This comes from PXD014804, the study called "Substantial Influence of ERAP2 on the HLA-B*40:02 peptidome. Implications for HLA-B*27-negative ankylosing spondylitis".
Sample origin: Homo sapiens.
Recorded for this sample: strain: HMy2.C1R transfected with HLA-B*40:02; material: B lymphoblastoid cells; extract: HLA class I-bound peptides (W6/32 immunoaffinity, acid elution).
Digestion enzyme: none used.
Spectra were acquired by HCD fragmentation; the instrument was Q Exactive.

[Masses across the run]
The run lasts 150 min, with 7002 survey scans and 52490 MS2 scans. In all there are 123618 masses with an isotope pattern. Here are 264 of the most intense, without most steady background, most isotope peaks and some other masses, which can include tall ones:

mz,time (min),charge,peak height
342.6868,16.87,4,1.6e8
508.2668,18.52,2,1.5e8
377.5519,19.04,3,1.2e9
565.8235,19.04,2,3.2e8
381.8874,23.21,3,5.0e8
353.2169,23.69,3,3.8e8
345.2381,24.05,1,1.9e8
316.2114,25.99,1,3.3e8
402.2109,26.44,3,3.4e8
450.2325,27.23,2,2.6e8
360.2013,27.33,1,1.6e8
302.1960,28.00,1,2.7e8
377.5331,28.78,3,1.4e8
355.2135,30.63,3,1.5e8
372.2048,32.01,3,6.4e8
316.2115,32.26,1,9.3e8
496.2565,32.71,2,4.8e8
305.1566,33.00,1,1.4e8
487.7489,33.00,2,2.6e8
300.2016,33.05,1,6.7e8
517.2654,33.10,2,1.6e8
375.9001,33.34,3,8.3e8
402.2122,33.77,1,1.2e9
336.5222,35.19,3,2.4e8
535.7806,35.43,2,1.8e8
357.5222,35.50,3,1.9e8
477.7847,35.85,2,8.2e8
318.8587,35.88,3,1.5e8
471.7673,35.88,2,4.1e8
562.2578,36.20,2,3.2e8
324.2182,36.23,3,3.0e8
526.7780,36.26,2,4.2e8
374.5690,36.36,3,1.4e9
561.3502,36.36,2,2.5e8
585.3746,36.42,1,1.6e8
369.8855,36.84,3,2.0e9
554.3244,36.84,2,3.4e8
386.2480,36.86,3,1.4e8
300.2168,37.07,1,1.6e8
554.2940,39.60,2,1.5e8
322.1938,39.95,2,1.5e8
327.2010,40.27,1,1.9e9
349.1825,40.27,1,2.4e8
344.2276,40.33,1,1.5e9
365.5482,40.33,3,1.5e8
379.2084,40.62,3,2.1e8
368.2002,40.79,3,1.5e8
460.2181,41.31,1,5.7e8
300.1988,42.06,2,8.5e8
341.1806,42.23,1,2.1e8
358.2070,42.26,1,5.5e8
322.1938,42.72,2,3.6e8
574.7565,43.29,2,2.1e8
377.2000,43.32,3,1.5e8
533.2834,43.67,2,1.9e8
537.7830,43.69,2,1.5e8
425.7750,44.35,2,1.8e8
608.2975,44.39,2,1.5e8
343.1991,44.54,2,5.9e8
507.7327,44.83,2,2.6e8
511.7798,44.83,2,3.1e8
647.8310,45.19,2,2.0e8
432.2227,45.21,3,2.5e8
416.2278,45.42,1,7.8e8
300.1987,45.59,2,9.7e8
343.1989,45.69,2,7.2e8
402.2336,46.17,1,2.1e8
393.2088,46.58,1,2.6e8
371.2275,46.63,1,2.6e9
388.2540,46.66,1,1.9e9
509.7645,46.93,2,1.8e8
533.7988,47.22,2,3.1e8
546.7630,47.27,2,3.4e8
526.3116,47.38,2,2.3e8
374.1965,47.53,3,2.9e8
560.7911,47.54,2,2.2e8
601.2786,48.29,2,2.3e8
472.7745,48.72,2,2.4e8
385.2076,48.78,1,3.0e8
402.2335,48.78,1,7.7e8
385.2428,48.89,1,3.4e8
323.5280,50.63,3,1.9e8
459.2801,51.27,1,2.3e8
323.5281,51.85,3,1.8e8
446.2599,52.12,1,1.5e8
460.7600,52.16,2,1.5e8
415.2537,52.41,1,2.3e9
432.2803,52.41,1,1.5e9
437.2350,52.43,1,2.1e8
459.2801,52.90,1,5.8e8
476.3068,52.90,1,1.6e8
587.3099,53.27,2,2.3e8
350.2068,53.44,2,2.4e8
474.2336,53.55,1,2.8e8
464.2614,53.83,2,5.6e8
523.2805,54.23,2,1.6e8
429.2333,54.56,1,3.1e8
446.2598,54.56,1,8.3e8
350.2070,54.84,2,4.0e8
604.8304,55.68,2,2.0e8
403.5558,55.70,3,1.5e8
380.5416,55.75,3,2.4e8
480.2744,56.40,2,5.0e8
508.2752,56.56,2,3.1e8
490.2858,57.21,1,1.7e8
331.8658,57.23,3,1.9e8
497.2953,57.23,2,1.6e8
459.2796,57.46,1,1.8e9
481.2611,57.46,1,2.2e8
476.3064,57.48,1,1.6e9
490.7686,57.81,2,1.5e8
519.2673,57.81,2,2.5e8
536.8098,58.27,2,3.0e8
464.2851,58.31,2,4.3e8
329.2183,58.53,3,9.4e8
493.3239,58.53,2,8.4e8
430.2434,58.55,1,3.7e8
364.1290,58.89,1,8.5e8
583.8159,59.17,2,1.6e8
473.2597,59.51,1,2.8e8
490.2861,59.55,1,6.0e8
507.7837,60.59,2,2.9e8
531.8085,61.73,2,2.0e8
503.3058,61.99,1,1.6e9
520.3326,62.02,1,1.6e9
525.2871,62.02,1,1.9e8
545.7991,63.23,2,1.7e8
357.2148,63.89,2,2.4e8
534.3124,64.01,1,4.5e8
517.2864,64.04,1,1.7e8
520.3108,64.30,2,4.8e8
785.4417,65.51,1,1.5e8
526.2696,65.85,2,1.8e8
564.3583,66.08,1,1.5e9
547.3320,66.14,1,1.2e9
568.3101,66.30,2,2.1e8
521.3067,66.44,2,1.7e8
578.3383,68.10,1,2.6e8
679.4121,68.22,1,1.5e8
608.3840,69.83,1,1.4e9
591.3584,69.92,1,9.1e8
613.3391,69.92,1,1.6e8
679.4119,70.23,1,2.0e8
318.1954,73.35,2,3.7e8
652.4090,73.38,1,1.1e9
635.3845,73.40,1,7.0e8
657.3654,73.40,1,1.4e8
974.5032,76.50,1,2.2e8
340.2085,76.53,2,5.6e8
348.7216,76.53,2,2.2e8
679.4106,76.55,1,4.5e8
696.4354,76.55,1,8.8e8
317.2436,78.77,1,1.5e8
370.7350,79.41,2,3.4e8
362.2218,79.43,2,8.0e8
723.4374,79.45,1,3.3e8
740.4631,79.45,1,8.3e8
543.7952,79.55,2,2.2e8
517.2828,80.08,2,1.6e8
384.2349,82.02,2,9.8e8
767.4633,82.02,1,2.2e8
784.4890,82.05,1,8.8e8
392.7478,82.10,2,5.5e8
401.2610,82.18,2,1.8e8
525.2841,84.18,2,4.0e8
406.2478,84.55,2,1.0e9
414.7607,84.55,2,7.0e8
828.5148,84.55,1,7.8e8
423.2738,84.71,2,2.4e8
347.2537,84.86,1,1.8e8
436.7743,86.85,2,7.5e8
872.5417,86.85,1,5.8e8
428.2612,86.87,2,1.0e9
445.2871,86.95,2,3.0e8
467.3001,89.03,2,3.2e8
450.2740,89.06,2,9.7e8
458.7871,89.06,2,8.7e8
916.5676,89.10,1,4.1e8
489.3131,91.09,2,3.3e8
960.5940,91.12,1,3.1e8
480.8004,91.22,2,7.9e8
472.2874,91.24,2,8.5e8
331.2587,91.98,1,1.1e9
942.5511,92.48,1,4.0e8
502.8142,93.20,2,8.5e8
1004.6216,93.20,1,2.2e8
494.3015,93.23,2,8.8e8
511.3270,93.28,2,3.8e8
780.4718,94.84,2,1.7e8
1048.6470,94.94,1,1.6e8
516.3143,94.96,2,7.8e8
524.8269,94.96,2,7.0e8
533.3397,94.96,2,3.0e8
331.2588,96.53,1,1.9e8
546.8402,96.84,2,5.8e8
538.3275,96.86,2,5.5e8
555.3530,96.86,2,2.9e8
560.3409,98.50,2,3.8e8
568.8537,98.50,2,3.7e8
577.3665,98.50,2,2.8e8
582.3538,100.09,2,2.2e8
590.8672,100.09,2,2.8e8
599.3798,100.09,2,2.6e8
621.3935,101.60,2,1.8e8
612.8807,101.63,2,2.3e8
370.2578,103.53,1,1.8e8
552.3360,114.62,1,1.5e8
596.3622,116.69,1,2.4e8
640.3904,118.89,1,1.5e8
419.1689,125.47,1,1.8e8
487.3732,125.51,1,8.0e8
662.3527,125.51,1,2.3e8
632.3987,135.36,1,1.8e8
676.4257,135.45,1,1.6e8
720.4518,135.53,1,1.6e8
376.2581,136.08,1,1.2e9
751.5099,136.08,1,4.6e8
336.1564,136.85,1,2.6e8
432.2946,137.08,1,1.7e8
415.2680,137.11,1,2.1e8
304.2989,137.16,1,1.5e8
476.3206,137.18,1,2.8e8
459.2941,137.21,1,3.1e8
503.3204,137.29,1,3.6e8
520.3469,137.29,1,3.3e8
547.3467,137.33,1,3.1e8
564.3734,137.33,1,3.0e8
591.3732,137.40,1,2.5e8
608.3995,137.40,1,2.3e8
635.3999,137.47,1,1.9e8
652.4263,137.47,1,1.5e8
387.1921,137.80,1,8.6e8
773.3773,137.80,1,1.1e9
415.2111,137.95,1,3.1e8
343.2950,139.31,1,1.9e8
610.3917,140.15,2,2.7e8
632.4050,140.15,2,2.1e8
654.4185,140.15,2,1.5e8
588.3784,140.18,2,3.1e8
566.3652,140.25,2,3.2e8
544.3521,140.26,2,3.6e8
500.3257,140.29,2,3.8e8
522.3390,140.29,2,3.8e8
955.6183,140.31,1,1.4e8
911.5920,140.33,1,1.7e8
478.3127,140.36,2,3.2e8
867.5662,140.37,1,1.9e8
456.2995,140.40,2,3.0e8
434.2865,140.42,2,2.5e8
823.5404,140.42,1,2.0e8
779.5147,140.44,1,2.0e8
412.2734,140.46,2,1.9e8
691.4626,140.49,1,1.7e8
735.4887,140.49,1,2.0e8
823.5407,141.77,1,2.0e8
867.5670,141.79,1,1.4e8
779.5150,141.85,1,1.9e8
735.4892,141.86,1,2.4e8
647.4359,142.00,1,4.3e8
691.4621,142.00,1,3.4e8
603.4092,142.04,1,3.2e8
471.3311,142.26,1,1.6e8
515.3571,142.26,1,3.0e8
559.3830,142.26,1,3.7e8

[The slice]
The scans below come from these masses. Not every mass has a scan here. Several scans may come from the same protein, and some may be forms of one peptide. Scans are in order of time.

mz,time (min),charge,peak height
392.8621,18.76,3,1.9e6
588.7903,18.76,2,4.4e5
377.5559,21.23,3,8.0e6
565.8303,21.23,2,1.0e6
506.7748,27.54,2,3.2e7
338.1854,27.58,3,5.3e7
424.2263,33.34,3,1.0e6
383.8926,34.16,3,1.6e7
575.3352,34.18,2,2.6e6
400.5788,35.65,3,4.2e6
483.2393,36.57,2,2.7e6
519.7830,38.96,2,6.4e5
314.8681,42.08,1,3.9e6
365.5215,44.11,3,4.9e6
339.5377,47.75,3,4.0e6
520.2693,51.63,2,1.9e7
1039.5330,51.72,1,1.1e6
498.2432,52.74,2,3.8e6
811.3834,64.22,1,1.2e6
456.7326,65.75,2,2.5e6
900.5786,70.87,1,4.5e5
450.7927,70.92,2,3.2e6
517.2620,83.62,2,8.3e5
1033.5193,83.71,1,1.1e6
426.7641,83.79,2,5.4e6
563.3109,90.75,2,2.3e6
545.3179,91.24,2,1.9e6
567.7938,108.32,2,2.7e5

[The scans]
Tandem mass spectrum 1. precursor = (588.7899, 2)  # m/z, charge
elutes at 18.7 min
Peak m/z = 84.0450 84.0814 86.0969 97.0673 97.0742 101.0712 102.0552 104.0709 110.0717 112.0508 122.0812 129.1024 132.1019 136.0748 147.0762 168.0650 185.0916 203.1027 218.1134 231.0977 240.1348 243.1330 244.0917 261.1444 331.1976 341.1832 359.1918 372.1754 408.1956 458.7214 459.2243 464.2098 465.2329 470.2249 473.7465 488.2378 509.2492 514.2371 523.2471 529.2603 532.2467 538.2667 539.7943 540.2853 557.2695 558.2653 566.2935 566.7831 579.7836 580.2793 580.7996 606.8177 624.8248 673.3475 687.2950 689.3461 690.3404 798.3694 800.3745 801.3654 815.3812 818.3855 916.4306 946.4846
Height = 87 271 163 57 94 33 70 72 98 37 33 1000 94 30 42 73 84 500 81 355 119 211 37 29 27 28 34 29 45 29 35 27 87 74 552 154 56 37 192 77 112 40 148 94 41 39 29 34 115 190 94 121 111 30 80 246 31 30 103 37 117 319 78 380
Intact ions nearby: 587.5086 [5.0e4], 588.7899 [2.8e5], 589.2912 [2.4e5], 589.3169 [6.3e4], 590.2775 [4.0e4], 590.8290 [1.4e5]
Proposed sequence: TEKEGKDQEL
Match probability: 0.99
Source protein: Nuclear mitotic apparatus protein 1 (NUMA1, Q14980)
Assignments: [(132.10, "y1"), (261.14, "y2"), (689.35, "y6"), (818.39, "y7"), (946.48, "y8"), (473.75, "y8^2+"), (538.27, "y9^2+"), (231.10, "b2"), (359.19, "b3"), (488.24, "b4"), (673.35, "b6"), (916.43, "b8"), (458.72, "b8^2+"), (523.25, "b9^2+"), (243.13, "y2-H2O"), (372.18, "y3-NH3"), (800.37, "y7-H2O"), (801.37, "y7-NH3"), (465.23, "y8-NH3^2+"), (529.26, "y9-H2O^2+"), (341.18, "b3-H2O"), (470.22, "b4-H2O"), (514.24, "b9-H2O^2+"), (203.10, "a2"), (331.20, "a3"), (579.78, "precursor-H2O^2+"), (580.28, "precursor-NH3^2+"), (244.09, "int DQ"), (84.05, "imm(E-H2O)"), (84.08, "imm(K-NH3)"), (86.10, "imm(L/I)"), (101.07, "imm(Q)"), (102.06, "imm(E)")]

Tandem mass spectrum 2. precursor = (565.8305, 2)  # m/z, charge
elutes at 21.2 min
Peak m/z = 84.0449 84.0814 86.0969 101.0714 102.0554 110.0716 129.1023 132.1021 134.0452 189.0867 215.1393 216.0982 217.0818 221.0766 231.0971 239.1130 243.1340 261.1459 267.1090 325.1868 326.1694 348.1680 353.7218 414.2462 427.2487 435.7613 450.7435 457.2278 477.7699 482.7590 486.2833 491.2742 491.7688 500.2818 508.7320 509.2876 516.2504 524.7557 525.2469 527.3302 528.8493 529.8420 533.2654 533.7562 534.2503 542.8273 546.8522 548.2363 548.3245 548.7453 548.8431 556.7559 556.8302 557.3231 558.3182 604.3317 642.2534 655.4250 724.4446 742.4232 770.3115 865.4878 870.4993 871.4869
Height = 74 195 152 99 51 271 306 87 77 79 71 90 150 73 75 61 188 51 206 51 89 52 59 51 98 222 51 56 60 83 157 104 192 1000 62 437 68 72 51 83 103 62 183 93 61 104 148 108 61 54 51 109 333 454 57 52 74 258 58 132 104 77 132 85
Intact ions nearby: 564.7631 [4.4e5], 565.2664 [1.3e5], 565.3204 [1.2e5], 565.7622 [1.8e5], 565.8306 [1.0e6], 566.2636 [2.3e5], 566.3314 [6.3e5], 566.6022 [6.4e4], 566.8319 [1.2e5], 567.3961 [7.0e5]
Proposed sequence: REKLKSQEI
Match probability: 0.98
Source protein: Kinetochore protein Nuf2 (NUF2, Q9BZD4)
Assignments: [(132.10, "y1"), (261.15, "y2"), (604.33, "y5"), (414.25, "b3"), (527.33, "b4"), (655.43, "b5"), (435.76, "b7^2+"), (500.28, "b8^2+"), (243.13, "y2-H2O"), (724.44, "b6-H2O"), (427.25, "b7-NH3^2+"), (491.27, "b8-H2O^2+"), (491.77, "b8-NH3^2+"), (556.83, "precursor-H2O^2+"), (216.10, "int SQ"), (84.04, "imm(E-H2O)"), (84.08, "imm(K-NH3)"), (86.10, "imm(L/I)"), (101.07, "imm(Q)"), (102.06, "imm(E)")]

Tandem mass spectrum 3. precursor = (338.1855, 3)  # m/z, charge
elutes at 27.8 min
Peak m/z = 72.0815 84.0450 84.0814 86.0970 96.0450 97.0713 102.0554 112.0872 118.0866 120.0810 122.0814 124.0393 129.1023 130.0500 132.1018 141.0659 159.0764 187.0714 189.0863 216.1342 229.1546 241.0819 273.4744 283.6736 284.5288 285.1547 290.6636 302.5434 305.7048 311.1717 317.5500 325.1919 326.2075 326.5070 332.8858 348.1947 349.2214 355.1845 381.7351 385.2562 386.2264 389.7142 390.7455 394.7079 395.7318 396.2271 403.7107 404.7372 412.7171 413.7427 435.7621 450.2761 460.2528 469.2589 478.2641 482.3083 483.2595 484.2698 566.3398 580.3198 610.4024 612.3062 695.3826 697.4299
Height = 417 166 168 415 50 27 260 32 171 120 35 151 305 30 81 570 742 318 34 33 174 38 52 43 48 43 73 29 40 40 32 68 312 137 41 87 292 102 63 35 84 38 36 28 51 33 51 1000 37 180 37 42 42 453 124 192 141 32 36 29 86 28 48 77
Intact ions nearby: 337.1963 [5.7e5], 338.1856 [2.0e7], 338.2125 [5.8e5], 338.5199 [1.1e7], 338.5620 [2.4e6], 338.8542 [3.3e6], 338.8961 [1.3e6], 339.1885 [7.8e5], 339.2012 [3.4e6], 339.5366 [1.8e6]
Proposed sequence: GEESKRPPL
Match probability: 0.99
Source protein: Cyclin-dependent kinase 2-interacting protein (CINP, Q9BW66)
Assignments: [(132.10, "y1"), (229.15, "y2"), (326.21, "y3"), (482.31, "y4"), (610.40, "y5"), (305.70, "y5^2+"), (697.43, "y6"), (349.22, "y6^2+"), (413.74, "y7^2+"), (478.26, "y8^2+"), (187.07, "b2"), (404.74, "y7-H2O^2+"), (469.26, "y8-H2O^2+"), (159.08, "a2"), (216.13, "int SK"), (84.05, "imm(E-H2O)"), (84.08, "imm(K-NH3)"), (86.10, "imm(L/I)"), (102.06, "imm(E)"), (112.09, "imm(R-NH3)")]

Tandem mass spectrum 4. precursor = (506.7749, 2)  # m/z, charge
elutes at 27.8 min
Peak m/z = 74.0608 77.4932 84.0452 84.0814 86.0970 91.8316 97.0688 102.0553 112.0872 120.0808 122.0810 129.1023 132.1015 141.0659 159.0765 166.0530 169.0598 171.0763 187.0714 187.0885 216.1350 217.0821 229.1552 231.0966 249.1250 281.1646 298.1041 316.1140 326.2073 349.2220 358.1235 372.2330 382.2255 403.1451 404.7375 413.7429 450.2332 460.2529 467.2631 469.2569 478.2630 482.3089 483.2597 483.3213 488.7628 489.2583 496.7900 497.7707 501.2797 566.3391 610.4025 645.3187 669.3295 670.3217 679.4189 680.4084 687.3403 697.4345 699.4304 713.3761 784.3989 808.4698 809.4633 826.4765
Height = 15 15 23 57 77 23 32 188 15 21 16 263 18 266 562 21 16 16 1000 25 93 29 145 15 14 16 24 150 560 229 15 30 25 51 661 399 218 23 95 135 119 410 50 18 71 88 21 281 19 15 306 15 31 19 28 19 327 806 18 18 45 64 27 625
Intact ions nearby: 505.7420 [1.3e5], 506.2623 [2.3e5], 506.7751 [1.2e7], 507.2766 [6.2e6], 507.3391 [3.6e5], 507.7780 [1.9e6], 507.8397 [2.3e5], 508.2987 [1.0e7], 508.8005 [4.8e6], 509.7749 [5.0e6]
Same neutral mass as scan 3, in a different charge state and at about the same time. Shared peaks include that scan's y2, y3, y4, y5, y6, y6^2+, y7^2+ and y8^2+.
Proposed sequence: GEESKRPPL
Match probability: 0.99
Source protein: Cyclin-dependent kinase 2-interacting protein (CINP, Q9BW66)
Assignments: [(132.10, "y1"), (229.16, "y2"), (326.21, "y3"), (482.31, "y4"), (610.40, "y5"), (697.43, "y6"), (349.22, "y6^2+"), (826.48, "y7"), (413.74, "y7^2+"), (478.26, "y8^2+"), (187.07, "b2"), (316.11, "b3"), (403.15, "b4"), (687.34, "b6"), (784.40, "b7"), (679.42, "y6-H2O"), (680.41, "y6-NH3"), (808.47, "y7-H2O"), (404.74, "y7-H2O^2+"), (469.26, "y8-H2O^2+"), (169.06, "b2-H2O"), (298.10, "b3-H2O"), (669.33, "b6-H2O"), (670.32, "b6-NH3"), (159.08, "a2"), (497.77, "precursor-H2O^2+"), (216.14, "int SK"), (217.08, "int ES"), (372.23, "int SKR"), (501.28, "int ESKR"), (84.05, "imm(E-H2O)"), (84.08, "imm(K-NH3)"), (86.10, "imm(L/I)"), (102.06, "imm(E)"), (112.09, "imm(R-NH3)")]

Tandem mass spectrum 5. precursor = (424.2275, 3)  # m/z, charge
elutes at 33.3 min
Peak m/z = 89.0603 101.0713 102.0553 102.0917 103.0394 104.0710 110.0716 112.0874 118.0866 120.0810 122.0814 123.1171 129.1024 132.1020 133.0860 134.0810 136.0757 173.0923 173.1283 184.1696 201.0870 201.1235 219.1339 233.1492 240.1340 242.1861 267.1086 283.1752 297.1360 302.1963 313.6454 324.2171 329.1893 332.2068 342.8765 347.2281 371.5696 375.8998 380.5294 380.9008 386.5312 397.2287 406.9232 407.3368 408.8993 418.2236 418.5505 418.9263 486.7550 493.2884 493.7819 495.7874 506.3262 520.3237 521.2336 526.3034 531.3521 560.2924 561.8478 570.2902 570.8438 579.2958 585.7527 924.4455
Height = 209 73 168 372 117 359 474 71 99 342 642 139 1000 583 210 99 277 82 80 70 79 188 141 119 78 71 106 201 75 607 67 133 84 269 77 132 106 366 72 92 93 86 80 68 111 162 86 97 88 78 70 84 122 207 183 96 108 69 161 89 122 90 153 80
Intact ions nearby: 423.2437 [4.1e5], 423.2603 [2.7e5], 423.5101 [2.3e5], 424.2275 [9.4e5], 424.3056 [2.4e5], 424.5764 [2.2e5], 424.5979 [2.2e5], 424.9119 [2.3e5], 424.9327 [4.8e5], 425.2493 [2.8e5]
Proposed sequence: HEKDTEAIKSL
Match probability: 0.99
Source protein: 40-kDa huntingtin-associated protein (F8A1, P23610)
Assignments: [(132.10, "y1"), (219.13, "y2"), (347.23, "y3"), (531.35, "y5"), (267.11, "b2"), (924.45, "b8"), (570.29, "b10^2+"), (201.12, "y2-H2O"), (493.78, "y9-H2O^2+"), (297.14, "b5-H2O^2+"), (418.22, "precursor-H2O^3+"), (418.55, "precursor-NH3^3+"), (102.06, "imm(E)"), (110.07, "imm(H)")]

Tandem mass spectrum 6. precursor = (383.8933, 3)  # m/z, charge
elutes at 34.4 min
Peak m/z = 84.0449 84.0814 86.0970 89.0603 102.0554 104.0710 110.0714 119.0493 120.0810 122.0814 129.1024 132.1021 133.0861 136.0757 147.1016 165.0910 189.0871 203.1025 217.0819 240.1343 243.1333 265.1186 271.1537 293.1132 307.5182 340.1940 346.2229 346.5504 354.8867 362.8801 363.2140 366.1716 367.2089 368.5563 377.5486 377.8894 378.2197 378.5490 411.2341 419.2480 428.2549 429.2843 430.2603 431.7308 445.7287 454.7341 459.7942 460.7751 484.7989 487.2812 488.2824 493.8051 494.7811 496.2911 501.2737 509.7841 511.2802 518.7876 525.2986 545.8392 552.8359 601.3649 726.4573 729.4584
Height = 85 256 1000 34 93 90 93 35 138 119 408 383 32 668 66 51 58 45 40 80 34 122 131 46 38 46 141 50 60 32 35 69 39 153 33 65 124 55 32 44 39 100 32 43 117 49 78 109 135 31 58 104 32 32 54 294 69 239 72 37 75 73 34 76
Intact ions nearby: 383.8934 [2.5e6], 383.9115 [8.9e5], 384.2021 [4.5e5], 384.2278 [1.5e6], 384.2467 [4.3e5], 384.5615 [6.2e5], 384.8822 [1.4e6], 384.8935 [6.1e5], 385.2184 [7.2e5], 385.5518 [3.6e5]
Proposed sequence: YEKKLRAEL
Match probability: 0.99
Source protein: Pre-mRNA-splicing factor ISY1 homolog (ISY1, Q9ULR0)
Assignments: [(132.10, "y1"), (488.28, "y4"), (601.36, "y5"), (729.46, "y6"), (429.28, "y7^2+"), (493.81, "y8^2+"), (293.11, "b2"), (509.78, "b8^2+"), (243.13, "y2-H2O"), (484.80, "y8-H2O^2+"), (501.27, "b8-NH3^2+"), (265.12, "a2"), (377.89, "precursor-H2O^3+"), (378.22, "precursor-NH3^3+"), (84.04, "imm(E-H2O)"), (84.08, "imm(K-NH3)"), (86.10, "imm(L/I)"), (102.06, "imm(E)"), (136.08, "imm(Y)")]

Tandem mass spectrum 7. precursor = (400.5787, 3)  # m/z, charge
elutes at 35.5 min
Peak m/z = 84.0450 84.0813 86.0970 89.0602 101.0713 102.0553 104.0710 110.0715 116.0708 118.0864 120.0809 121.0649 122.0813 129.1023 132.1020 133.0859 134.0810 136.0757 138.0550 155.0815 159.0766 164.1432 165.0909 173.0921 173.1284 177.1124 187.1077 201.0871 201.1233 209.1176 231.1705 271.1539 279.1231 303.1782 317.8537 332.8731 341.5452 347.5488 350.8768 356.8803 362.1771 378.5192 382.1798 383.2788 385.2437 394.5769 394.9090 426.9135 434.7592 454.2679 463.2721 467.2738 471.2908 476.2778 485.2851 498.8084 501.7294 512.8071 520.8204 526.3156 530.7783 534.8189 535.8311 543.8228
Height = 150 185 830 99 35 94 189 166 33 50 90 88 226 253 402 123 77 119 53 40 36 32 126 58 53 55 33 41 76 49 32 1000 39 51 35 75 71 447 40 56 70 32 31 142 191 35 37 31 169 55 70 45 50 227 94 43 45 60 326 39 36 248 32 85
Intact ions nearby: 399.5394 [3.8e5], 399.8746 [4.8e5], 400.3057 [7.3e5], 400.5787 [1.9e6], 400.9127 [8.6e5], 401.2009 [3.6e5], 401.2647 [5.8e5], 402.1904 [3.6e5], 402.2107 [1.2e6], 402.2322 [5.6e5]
Proposed sequence: REANRLKTVL
Match probability: 0.50
Source protein: Hypoxia up-regulated protein 1 (HYOU1, Q9Y4L1), if the peptide is right
Assignments: [(132.10, "y1"), (231.17, "y2"), (434.76, "b7^2+"), (485.29, "b8^2+"), (534.82, "b9^2+"), (476.28, "b8-H2O^2+"), (394.58, "precursor-H2O^3+"), (84.05, "imm(E-H2O)"), (84.08, "imm(K-NH3)"), (86.10, "imm(L/I)"), (102.06, "imm(E)"), (394.91, "precursor-H2O^3+ 13C")]

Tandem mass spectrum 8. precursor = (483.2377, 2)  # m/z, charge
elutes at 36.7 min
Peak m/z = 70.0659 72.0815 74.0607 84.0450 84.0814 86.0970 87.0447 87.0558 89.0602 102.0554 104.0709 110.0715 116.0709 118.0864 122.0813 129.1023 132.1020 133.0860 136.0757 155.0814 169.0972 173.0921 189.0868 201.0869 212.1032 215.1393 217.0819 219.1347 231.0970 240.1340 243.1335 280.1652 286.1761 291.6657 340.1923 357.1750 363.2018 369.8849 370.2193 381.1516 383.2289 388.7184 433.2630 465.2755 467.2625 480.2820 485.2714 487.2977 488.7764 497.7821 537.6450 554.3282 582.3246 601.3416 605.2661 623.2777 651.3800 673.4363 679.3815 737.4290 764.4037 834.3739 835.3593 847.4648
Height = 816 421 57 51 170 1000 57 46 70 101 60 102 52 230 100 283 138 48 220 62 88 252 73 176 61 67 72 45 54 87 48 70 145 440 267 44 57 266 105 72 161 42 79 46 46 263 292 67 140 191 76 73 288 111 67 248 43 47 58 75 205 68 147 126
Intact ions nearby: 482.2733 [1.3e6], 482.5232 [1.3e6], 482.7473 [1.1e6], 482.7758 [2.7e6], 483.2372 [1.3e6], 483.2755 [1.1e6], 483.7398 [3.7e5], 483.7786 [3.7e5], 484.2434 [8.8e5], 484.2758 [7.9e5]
Proposed sequence: LEHGADPNL
Match probability: 0.85
Source protein: Ankyrin repeat domain-containing protein 26 (ANKRD26, Q9UPS8)
Assignments: [(132.10, "y1"), (243.13, "b2"), (623.28, "b6"), (834.37, "b8"), (835.36, "y8-NH3"), (605.27, "b6-H2O"), (215.14, "a2"), (381.15, "int HGAD"), (70.07, "imm(P)"), (84.05, "imm(E-H2O)"), (86.10, "imm(L/I)"), (87.06, "imm(N)"), (102.06, "imm(E)"), (110.07, "imm(H)")]

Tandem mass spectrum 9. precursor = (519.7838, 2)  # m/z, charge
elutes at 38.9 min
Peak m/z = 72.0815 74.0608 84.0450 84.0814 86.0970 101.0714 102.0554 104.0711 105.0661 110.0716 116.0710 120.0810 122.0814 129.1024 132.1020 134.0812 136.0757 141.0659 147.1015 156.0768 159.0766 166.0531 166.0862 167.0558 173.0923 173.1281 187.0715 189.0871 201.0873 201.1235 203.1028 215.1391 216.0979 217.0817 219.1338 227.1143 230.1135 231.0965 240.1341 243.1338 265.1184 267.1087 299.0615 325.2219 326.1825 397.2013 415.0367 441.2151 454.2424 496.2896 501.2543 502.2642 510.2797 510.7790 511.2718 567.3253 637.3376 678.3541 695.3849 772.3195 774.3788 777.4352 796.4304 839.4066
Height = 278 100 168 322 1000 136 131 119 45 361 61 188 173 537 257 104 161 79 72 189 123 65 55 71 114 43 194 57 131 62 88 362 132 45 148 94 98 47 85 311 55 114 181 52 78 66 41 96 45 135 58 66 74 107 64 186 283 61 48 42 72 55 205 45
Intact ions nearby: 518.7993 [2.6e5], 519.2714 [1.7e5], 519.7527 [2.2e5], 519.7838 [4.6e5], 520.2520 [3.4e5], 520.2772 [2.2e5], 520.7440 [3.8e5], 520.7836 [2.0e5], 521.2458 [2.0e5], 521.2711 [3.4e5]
Proposed sequence: IETQAGIVAH
Match probability: 0.99
Source protein: Protein Daple (CCDC88C, Q9P219)
Assignments: [(156.08, "y1"), (227.11, "y2"), (326.18, "y3"), (496.29, "y5"), (567.33, "y6"), (695.38, "y7"), (796.43, "y8"), (243.13, "b2"), (678.35, "y7-NH3"), (215.14, "a2"), (510.78, "precursor-H2O^2+"), (511.27, "precursor-NH3^2+"), (72.08, "imm(V)"), (74.06, "imm(T)"), (84.05, "imm(E-H2O)"), (86.10, "imm(L/I)"), (101.07, "imm(Q)"), (102.06, "imm(E)"), (110.07, "imm(H)")]

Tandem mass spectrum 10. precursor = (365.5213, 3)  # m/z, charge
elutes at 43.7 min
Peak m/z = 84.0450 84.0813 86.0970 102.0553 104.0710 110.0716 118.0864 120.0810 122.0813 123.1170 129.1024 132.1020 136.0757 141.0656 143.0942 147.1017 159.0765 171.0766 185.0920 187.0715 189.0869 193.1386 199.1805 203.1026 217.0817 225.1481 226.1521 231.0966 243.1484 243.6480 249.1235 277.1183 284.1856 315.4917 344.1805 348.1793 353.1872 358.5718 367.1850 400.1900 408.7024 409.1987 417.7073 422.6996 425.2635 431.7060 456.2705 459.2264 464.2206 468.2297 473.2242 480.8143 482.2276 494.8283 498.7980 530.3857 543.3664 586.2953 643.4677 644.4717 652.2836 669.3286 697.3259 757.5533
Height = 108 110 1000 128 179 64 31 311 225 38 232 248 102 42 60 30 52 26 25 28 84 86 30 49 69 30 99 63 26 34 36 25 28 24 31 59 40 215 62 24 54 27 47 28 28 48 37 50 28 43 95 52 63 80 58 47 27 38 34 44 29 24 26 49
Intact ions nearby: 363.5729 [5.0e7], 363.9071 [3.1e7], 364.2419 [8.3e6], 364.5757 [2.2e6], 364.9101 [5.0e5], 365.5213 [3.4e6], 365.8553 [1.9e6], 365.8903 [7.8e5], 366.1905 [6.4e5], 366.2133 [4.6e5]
Proposed sequence: GDRKEFETL
Match probability: 0.75
Source protein: Cysteine protease ATG4D (ATG4D, Q86TL0), if the peptide is right
Assignments: [(132.10, "y1"), (586.30, "b5"), (367.19, "b6^2+"), (431.71, "b7^2+"), (482.23, "b8^2+"), (344.18, "y3-H2O"), (422.70, "b7-H2O^2+"), (473.22, "b8-H2O^2+"), (84.05, "imm(E-H2O)"), (84.08, "imm(K-NH3)"), (86.10, "imm(L/I)"), (102.06, "imm(E)"), (120.08, "imm(F)")]

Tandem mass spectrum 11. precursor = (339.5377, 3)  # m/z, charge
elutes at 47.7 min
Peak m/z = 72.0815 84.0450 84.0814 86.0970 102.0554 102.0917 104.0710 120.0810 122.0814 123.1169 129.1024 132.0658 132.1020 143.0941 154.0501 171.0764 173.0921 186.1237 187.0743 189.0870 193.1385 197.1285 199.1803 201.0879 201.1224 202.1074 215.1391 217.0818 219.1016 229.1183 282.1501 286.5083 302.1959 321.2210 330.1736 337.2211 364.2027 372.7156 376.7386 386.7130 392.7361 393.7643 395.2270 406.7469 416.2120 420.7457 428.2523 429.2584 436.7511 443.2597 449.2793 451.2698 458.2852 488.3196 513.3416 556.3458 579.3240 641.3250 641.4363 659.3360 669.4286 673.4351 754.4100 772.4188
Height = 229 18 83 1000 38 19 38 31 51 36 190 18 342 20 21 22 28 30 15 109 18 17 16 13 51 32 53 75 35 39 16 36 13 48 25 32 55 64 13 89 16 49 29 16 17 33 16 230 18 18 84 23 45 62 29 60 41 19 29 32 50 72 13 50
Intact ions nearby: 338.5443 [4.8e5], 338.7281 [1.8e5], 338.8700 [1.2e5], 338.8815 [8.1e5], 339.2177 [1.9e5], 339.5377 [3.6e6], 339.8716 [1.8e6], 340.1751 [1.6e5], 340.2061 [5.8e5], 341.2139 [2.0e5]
Proposed sequence: SEKAKDLIL
Match probability: 0.98
Source protein: Serine/threonine-protein kinase 38-like (STK38L, Q9Y2H1) (or a close relative)
Assignments: [(132.10, "y1"), (217.08, "b2"), (173.09, "b3^2+"), (416.21, "b4"), (659.34, "b6"), (330.17, "b6^2+"), (772.42, "b7"), (386.71, "b7^2+"), (443.26, "b8^2+"), (641.33, "b6-H2O"), (754.41, "b7-H2O"), (189.09, "a2"), (201.12, "int DL-CO"), (229.12, "int DL"), (428.25, "int AKDL"), (84.05, "imm(E-H2O)"), (84.08, "imm(K-NH3)"), (86.10, "imm(L/I)"), (102.06, "imm(E)")]

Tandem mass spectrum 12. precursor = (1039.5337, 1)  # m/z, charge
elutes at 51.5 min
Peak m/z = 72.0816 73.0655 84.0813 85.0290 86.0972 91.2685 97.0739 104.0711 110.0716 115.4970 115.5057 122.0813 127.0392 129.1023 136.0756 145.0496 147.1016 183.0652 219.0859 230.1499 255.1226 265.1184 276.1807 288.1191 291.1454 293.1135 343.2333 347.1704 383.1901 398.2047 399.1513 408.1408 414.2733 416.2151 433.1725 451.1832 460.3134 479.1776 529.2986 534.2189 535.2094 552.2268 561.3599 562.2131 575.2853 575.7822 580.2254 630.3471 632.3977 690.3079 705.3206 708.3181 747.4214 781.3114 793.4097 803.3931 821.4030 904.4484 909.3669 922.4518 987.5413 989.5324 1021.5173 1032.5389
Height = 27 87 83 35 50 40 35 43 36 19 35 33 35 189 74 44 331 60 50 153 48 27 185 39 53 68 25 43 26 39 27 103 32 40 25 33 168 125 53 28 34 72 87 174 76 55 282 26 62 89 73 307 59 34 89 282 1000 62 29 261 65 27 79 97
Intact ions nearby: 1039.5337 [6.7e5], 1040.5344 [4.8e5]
Proposed sequence: YEDATKITV
Match probability: 0.99
Source protein: Replication protein A 70 kDa DNA-binding subunit (RPA1, P27694)
Assignments: [(460.31, "y4"), (561.36, "y5"), (632.40, "y6"), (747.42, "y7"), (293.11, "b2"), (408.14, "b3"), (479.18, "b4"), (580.23, "b5"), (708.32, "b6"), (821.40, "b7"), (922.45, "b8"), (562.21, "b5-H2O"), (690.31, "b6-H2O"), (803.39, "b7-H2O"), (904.45, "b8-H2O"), (265.12, "a2"), (451.18, "a4"), (552.23, "a5"), (793.41, "a7"), (1021.52, "precursor-H2O"), (230.15, "int TK"), (288.12, "int DAT"), (343.23, "int TKI"), (414.27, "int ATKI"), (416.22, "int DATK"), (72.08, "imm(V)"), (84.08, "imm(K-NH3)"), (86.10, "imm(L/I)"), (136.08, "imm(Y)")]

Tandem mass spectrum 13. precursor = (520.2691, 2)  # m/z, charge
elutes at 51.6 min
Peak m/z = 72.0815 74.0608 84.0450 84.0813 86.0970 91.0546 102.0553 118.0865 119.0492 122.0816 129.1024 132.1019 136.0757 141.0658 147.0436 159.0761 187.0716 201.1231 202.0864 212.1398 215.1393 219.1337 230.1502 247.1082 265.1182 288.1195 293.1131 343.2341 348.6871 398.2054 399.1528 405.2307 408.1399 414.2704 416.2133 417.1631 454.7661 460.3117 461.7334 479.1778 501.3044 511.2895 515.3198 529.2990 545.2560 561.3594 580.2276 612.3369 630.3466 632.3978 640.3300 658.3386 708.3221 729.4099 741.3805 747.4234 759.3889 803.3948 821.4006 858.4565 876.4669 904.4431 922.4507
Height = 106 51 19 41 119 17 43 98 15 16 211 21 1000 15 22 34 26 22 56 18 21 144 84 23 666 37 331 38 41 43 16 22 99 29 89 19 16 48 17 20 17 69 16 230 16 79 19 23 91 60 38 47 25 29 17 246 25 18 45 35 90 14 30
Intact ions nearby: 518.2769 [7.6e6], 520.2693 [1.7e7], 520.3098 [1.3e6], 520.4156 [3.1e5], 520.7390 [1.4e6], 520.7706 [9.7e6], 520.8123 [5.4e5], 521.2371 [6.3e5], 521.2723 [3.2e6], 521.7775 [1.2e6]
Same neutral mass as scan 12, in a different charge state and at about the same time. The peaks in common include scan 12's b5, b6, b7, b8, y4, y5, y6 and y7.
Proposed sequence: YEDATKITV
Match probability: 0.99
Source protein: Replication protein A 70 kDa DNA-binding subunit (RPA1, P27694)
Assignments: [(118.09, "y1"), (219.13, "y2"), (460.31, "y4"), (561.36, "y5"), (632.40, "y6"), (747.42, "y7"), (876.47, "y8"), (293.11, "b2"), (408.14, "b3"), (479.18, "b4"), (580.23, "b5"), (708.32, "b6"), (821.40, "b7"), (922.45, "b8"), (461.73, "b8^2+"), (201.12, "y2-H2O"), (729.41, "y7-H2O"), (858.46, "y8-H2O"), (803.39, "b7-H2O"), (904.44, "b8-H2O"), (265.12, "a2"), (159.08, "int DA-CO"), (187.07, "int DA"), (212.14, "int TK-H2O"), (215.14, "int IT"), (230.15, "int TK"), (288.12, "int DAT"), (343.23, "int TKI"), (414.27, "int ATKI"), (416.21, "int DATK"), (417.16, "int EDAT"), (72.08, "imm(V)"), (74.06, "imm(T)"), (84.05, "imm(E-H2O)"), (84.08, "imm(K-NH3)"), (86.10, "imm(L/I)"), (102.06, "imm(E)"), (136.08, "imm(Y)")]

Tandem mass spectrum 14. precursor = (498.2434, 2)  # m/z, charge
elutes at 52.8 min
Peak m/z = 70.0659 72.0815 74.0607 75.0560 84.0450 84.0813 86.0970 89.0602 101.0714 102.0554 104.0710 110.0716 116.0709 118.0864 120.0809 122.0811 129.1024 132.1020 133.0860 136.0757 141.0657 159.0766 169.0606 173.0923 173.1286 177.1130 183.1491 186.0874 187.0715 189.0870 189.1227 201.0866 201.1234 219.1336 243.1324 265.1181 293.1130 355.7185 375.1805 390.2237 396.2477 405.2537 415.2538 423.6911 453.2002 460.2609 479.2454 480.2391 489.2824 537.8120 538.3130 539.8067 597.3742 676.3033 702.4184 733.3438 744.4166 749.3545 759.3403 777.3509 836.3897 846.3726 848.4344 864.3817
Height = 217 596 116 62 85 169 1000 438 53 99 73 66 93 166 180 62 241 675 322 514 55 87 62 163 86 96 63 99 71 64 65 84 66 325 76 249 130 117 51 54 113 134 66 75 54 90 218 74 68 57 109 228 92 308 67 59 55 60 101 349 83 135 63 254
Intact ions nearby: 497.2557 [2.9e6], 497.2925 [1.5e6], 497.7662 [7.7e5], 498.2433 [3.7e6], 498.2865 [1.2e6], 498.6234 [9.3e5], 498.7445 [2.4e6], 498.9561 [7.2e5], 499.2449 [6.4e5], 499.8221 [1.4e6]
Proposed sequence: AERFGDTSL
Match probability: 0.99
Source protein: Inositol polyphosphate-4-phosphatase type I A (INPP4A, Q96PE3)
Assignments: [(132.10, "y1"), (219.13, "y2"), (201.09, "b2"), (676.30, "b6"), (777.35, "b7"), (864.38, "b8"), (201.12, "y2-H2O"), (759.34, "b7-H2O"), (846.37, "b8-H2O"), (423.69, "b8-H2O^2+"), (173.09, "a2"), (749.35, "a7"), (836.39, "a8"), (74.06, "imm(T)"), (84.05, "imm(E-H2O)"), (86.10, "imm(L/I)"), (102.06, "imm(E)"), (120.08, "imm(F)")]

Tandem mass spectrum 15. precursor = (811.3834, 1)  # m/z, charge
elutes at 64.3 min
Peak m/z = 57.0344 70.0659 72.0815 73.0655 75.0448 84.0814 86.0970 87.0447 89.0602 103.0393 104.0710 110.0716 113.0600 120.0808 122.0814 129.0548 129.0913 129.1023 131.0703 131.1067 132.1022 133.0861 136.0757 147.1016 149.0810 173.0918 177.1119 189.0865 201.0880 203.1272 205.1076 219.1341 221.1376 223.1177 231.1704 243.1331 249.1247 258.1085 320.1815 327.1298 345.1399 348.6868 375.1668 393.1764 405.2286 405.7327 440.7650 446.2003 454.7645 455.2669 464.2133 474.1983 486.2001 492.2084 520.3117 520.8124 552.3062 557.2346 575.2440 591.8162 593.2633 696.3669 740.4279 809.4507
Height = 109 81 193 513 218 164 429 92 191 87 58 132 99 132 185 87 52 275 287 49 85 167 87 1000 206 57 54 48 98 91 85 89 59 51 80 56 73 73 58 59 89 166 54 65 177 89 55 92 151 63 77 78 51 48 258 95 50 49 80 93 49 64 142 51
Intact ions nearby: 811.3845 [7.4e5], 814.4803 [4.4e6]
Proposed sequence: AEGSFTSL
Match probability: 0.99
Source protein: Dual E2 ubiquitin-conjugating enzyme/E3 ubiquitin-protein ligase BIRC6 (BIRC6, Q9NR09)
Assignments: [(132.10, "y1"), (219.13, "y2"), (320.18, "y3"), (201.09, "b2"), (258.11, "b3"), (345.14, "b4"), (492.21, "b5"), (593.26, "b6"), (327.13, "b4-H2O"), (474.20, "b5-H2O"), (575.24, "b6-H2O"), (173.09, "a2"), (464.21, "a5"), (86.10, "imm(L/I)"), (120.08, "imm(F)")]

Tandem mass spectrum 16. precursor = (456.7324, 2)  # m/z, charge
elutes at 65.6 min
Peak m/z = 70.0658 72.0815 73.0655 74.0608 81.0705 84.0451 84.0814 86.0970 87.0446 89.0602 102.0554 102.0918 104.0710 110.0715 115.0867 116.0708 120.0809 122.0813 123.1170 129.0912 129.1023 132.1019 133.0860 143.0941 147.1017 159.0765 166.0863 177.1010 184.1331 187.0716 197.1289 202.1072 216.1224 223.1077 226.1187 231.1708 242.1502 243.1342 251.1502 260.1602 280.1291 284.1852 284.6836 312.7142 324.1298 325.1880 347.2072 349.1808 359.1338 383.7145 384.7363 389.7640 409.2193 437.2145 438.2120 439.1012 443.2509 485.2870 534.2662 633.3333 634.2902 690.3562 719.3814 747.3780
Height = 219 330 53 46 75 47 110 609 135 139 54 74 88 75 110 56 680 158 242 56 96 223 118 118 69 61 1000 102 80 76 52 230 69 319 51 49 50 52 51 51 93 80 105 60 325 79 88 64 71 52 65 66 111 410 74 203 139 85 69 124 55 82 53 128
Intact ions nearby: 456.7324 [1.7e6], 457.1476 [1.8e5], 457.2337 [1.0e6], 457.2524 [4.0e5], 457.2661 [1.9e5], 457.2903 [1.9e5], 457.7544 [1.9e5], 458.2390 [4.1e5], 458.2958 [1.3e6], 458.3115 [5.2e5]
Proposed sequence: GEHLPVGGF
Match probability: 0.99
Source protein: E3 ubiquitin-protein ligase RNF38 (RNF38, Q9H0F5)
Assignments: [(166.09, "y1"), (223.11, "y2"), (280.13, "y3"), (187.07, "b2"), (324.13, "b3"), (437.21, "b4"), (534.27, "b5"), (633.33, "b6"), (690.36, "b7"), (747.38, "b8"), (159.08, "a2"), (409.22, "a4"), (719.38, "a8"), (197.13, "int PV"), (251.15, "int HL"), (70.07, "imm(P)"), (72.08, "imm(V)"), (84.05, "imm(E-H2O)"), (86.10, "imm(L/I)"), (102.06, "imm(E)"), (110.07, "imm(H)"), (120.08, "imm(F)")]

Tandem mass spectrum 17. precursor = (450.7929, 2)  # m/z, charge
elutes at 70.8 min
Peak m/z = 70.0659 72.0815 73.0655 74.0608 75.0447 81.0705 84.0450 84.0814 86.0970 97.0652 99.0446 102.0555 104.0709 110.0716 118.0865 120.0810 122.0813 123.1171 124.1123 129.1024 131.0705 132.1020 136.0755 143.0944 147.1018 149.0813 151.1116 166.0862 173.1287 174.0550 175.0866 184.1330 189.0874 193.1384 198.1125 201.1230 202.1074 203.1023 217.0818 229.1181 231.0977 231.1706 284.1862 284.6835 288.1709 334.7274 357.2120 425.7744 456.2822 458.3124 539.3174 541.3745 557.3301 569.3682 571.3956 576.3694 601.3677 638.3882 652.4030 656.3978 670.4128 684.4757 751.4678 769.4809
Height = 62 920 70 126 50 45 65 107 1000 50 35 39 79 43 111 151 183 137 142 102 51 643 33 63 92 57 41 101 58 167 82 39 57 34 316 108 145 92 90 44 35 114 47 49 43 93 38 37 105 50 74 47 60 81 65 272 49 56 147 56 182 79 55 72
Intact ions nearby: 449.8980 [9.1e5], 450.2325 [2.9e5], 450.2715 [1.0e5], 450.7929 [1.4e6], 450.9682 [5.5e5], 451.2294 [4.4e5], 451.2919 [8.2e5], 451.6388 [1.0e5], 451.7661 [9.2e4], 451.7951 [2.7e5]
Proposed sequence: LDKVITVL
Match probability: 0.90
Source protein: Maternal embryonic leucine zipper kinase (MELK, Q14680)
Assignments: [(132.10, "y1"), (231.17, "y2"), (229.12, "b2"), (357.21, "b3"), (456.28, "b4"), (569.37, "b5"), (670.41, "b6"), (769.48, "b7"), (652.40, "b6-H2O"), (751.47, "b7-H2O"), (201.12, "a2"), (541.37, "a5"), (72.08, "imm(V)"), (74.06, "imm(T)"), (84.08, "imm(K-NH3)"), (86.10, "imm(L/I)")]

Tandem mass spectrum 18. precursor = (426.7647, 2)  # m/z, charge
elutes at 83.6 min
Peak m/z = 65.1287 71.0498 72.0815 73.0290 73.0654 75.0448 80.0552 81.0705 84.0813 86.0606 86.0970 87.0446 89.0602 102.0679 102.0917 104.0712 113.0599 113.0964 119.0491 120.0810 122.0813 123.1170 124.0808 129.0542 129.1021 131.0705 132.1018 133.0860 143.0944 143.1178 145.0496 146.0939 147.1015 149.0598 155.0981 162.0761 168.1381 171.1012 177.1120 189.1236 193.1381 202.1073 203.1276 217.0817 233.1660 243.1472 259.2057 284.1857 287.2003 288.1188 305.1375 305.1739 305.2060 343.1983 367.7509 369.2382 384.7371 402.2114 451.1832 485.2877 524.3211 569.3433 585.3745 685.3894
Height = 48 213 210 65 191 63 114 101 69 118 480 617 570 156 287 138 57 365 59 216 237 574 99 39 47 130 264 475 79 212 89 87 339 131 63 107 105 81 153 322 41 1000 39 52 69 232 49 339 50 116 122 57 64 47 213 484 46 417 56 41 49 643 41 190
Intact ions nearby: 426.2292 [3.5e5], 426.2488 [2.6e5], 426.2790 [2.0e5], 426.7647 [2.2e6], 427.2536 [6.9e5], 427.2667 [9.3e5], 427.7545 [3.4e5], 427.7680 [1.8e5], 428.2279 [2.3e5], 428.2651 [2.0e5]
Proposed sequence: no confident match

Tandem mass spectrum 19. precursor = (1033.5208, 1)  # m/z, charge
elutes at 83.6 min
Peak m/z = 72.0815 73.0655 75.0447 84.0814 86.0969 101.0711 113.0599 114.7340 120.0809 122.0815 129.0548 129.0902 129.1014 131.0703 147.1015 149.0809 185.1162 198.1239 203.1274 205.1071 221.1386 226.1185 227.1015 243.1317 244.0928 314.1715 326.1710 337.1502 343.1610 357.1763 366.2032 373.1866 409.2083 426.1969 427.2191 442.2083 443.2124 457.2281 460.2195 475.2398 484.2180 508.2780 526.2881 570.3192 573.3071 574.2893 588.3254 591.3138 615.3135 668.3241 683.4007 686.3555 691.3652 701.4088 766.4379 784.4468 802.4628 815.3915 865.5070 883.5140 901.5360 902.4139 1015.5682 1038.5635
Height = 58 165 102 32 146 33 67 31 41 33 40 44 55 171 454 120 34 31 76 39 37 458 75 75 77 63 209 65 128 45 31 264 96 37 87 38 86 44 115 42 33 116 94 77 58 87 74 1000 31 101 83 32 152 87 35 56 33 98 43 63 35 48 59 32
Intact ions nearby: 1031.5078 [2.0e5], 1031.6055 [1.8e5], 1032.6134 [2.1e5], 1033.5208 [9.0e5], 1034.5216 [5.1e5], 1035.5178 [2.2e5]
Proposed sequence: LEAEPQFSL
Match probability: 0.99
Source protein: eEF1A lysine and N-terminal methyltransferase (METTL13, Q8N6R0)
Assignments: [(366.20, "y3"), (591.31, "y5"), (243.13, "b2"), (314.17, "b3"), (443.21, "b4"), (668.32, "b6"), (815.39, "b7"), (902.41, "b8"), (573.31, "y5-H2O"), (574.29, "y5-NH3"), (373.19, "int PQF"), (426.20, "int AEPQ"), (460.22, "int PQFS"), (86.10, "imm(L/I)"), (101.07, "imm(Q)"), (120.08, "imm(F)")]

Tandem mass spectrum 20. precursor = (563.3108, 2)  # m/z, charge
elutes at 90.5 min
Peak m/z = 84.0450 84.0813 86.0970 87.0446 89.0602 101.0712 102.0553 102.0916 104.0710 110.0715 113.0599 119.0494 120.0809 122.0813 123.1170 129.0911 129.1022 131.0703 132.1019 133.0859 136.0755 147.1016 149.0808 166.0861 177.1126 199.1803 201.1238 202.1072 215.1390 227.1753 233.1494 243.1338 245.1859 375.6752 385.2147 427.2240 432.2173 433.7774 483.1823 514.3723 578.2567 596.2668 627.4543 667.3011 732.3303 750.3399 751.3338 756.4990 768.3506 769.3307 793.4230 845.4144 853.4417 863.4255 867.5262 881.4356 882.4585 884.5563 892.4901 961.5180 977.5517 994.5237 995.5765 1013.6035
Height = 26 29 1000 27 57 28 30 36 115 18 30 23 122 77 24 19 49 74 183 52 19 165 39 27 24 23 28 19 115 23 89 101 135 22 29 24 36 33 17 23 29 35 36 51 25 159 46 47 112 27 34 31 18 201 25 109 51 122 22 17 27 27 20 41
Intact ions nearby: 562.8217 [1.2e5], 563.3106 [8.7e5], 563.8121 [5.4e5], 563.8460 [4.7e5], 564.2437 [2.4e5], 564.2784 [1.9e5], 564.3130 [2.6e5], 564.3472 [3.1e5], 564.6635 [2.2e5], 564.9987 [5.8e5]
Proposed sequence: EEHSIATLLL
Match probability: 0.99
Source protein: NudC domain-containing protein 1 (NUDCD1, Q96RS6)
Assignments: [(132.10, "y1"), (245.19, "y2"), (867.53, "y8"), (483.18, "b4"), (596.27, "b5"), (667.30, "b6"), (768.35, "b7"), (881.44, "b8"), (994.52, "b9"), (227.18, "y2-H2O"), (578.26, "b5-H2O"), (750.34, "b7-H2O"), (375.68, "b7-H2O^2+"), (863.43, "b8-H2O"), (432.22, "b8-H2O^2+"), (102.06, "a1"), (853.44, "a8"), (201.12, "int SI"), (215.14, "int TL"), (84.05, "imm(E-H2O)"), (86.10, "imm(L/I)"), (110.07, "imm(H)")]

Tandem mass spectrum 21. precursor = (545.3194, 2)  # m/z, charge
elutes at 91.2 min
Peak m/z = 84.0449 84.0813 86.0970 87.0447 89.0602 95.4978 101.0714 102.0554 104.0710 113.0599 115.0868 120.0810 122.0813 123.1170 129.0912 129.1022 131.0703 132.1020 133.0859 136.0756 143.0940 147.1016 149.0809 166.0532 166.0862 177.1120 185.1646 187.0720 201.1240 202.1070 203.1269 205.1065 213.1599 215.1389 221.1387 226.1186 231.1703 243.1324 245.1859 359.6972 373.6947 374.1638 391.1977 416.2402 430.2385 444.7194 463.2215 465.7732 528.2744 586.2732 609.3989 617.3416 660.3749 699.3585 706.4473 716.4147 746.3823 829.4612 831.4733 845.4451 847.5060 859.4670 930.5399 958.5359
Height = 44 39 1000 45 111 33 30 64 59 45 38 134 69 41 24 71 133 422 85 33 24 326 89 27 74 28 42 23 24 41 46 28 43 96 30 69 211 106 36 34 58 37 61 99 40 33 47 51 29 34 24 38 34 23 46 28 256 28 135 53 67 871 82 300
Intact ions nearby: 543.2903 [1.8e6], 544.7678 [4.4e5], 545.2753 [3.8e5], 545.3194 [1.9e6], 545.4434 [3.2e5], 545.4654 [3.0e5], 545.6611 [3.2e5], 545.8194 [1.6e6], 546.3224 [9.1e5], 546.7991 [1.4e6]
Proposed sequence: LEERFALVL
Match probability: 0.80
Runners-up: LEERFAIVL (prob. 0.15)
I/L variants: identical fragment masses.
Source protein: Formin-like protein 3 (FMNL3, Q8IVF7) (or a close relative)
Assignments (first sequence): [(132.10, "y1"), (231.17, "y2"), (847.51, "y7"), (243.13, "b2"), (528.27, "b4"), (746.38, "b6"), (373.69, "b6^2+"), (859.47, "b7"), (430.24, "b7^2+"), (958.54, "b8"), (213.16, "y2-H2O"), (215.14, "a2"), (831.47, "a7"), (930.54, "a8"), (84.04, "imm(E-H2O)"), (86.10, "imm(L/I)"), (102.06, "imm(E)"), (120.08, "imm(F)")]

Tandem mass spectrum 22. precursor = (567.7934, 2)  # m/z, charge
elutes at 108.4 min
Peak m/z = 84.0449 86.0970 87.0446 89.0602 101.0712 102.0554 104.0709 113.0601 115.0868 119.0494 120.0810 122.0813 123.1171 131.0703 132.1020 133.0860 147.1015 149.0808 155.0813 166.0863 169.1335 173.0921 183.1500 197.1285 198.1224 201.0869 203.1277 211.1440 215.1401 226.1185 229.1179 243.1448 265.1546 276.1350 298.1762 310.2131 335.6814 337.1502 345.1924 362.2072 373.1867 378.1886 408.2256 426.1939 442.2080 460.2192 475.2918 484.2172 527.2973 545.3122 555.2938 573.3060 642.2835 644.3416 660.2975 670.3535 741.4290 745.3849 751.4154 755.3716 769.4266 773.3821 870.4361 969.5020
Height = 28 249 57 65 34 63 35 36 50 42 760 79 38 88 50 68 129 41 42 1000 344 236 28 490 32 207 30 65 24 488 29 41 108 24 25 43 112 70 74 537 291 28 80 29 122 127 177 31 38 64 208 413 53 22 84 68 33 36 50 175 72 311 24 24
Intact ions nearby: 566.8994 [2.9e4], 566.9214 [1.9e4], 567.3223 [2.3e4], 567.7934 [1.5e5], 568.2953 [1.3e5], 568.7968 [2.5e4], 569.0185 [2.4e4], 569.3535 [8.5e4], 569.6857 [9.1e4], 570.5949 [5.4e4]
Proposed sequence: AEPQFSLPVF
Match probability: 0.99
Source protein: eEF1A lysine and N-terminal methyltransferase (METTL13, Q8N6R0)
Assignments: [(166.09, "y1"), (265.15, "y2"), (362.21, "y3"), (475.29, "y4"), (201.09, "b2"), (426.19, "b4"), (660.30, "b6"), (773.38, "b7"), (870.44, "b8"), (969.50, "b9"), (642.28, "b6-H2O"), (755.37, "b7-H2O"), (173.09, "a2"), (745.38, "a7"), (169.13, "int PV-CO"), (183.15, "int LP-CO"), (197.13, "int PV"), (198.12, "int PQ-CO"), (211.14, "int LP"), (226.12, "int PQ"), (276.14, "int QF"), (298.18, "int SLP"), (310.21, "int LPV"), (373.19, "int PQF"), (460.22, "int PQFS"), (573.31, "int PQFSL"), (670.35, "int PQFSLP"), (84.04, "imm(E-H2O)"), (86.10, "imm(L/I)"), (101.07, "imm(Q)"), (102.06, "imm(E)"), (120.08, "imm(F)")]

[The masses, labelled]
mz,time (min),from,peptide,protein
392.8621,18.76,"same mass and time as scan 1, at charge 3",TEKEGKDQEL,NUMA1
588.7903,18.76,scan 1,TEKEGKDQEL,NUMA1
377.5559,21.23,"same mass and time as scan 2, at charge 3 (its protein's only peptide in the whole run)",REKLKSQEI,NUF2 (rests on one peptide)
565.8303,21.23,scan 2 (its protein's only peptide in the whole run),REKLKSQEI,NUF2 (rests on one peptide)
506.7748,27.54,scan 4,GEESKRPPL,CINP
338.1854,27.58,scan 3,GEESKRPPL,CINP
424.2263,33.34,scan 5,HEKDTEAIKSL,F8A1
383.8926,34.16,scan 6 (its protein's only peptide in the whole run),YEKKLRAEL,ISY1 (rests on one peptide)
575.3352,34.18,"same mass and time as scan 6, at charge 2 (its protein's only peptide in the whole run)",YEKKLRAEL,ISY1 (rests on one peptide)
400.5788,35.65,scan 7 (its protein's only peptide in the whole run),REANRLKTVL (uncertain),"HYOU1, if the peptide is right (rests on one peptide)"
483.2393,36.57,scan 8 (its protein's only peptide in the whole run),LEHGADPNL,ANKRD26 (rests on one peptide)
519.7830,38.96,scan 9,IETQAGIVAH,CCDC88C
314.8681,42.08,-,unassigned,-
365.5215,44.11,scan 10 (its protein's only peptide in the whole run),GDRKEFETL (uncertain),"ATG4D, if the peptide is right (rests on one peptide)"
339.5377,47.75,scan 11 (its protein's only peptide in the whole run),SEKAKDLIL,STK38L (or a close relative) (rests on one peptide)
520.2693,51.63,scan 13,YEDATKITV,RPA1
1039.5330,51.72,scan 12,YEDATKITV,RPA1
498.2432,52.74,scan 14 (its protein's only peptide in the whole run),AERFGDTSL,INPP4A (rests on one peptide)
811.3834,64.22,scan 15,AEGSFTSL,BIRC6
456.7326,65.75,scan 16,GEHLPVGGF,RNF38
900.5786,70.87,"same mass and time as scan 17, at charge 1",LDKVITVL,MELK
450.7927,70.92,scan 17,LDKVITVL,MELK
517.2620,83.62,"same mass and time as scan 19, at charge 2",LEAEPQFSL,METTL13
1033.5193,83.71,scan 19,LEAEPQFSL,METTL13
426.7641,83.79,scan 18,unassigned,-
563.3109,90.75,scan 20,EEHSIATLLL,NUDCD1
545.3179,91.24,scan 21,LEERFALVL (I or L uncertain),FMNL3 (or a close relative)
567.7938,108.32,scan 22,AEPQFSLPVF,METTL13

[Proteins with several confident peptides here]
- Scans 19 and 22: 2 peptides of eEF1A lysine and N-terminal methyltransferase (METTL13, Q8N6R0). These scans cover residues 194-205 of its 699 residues.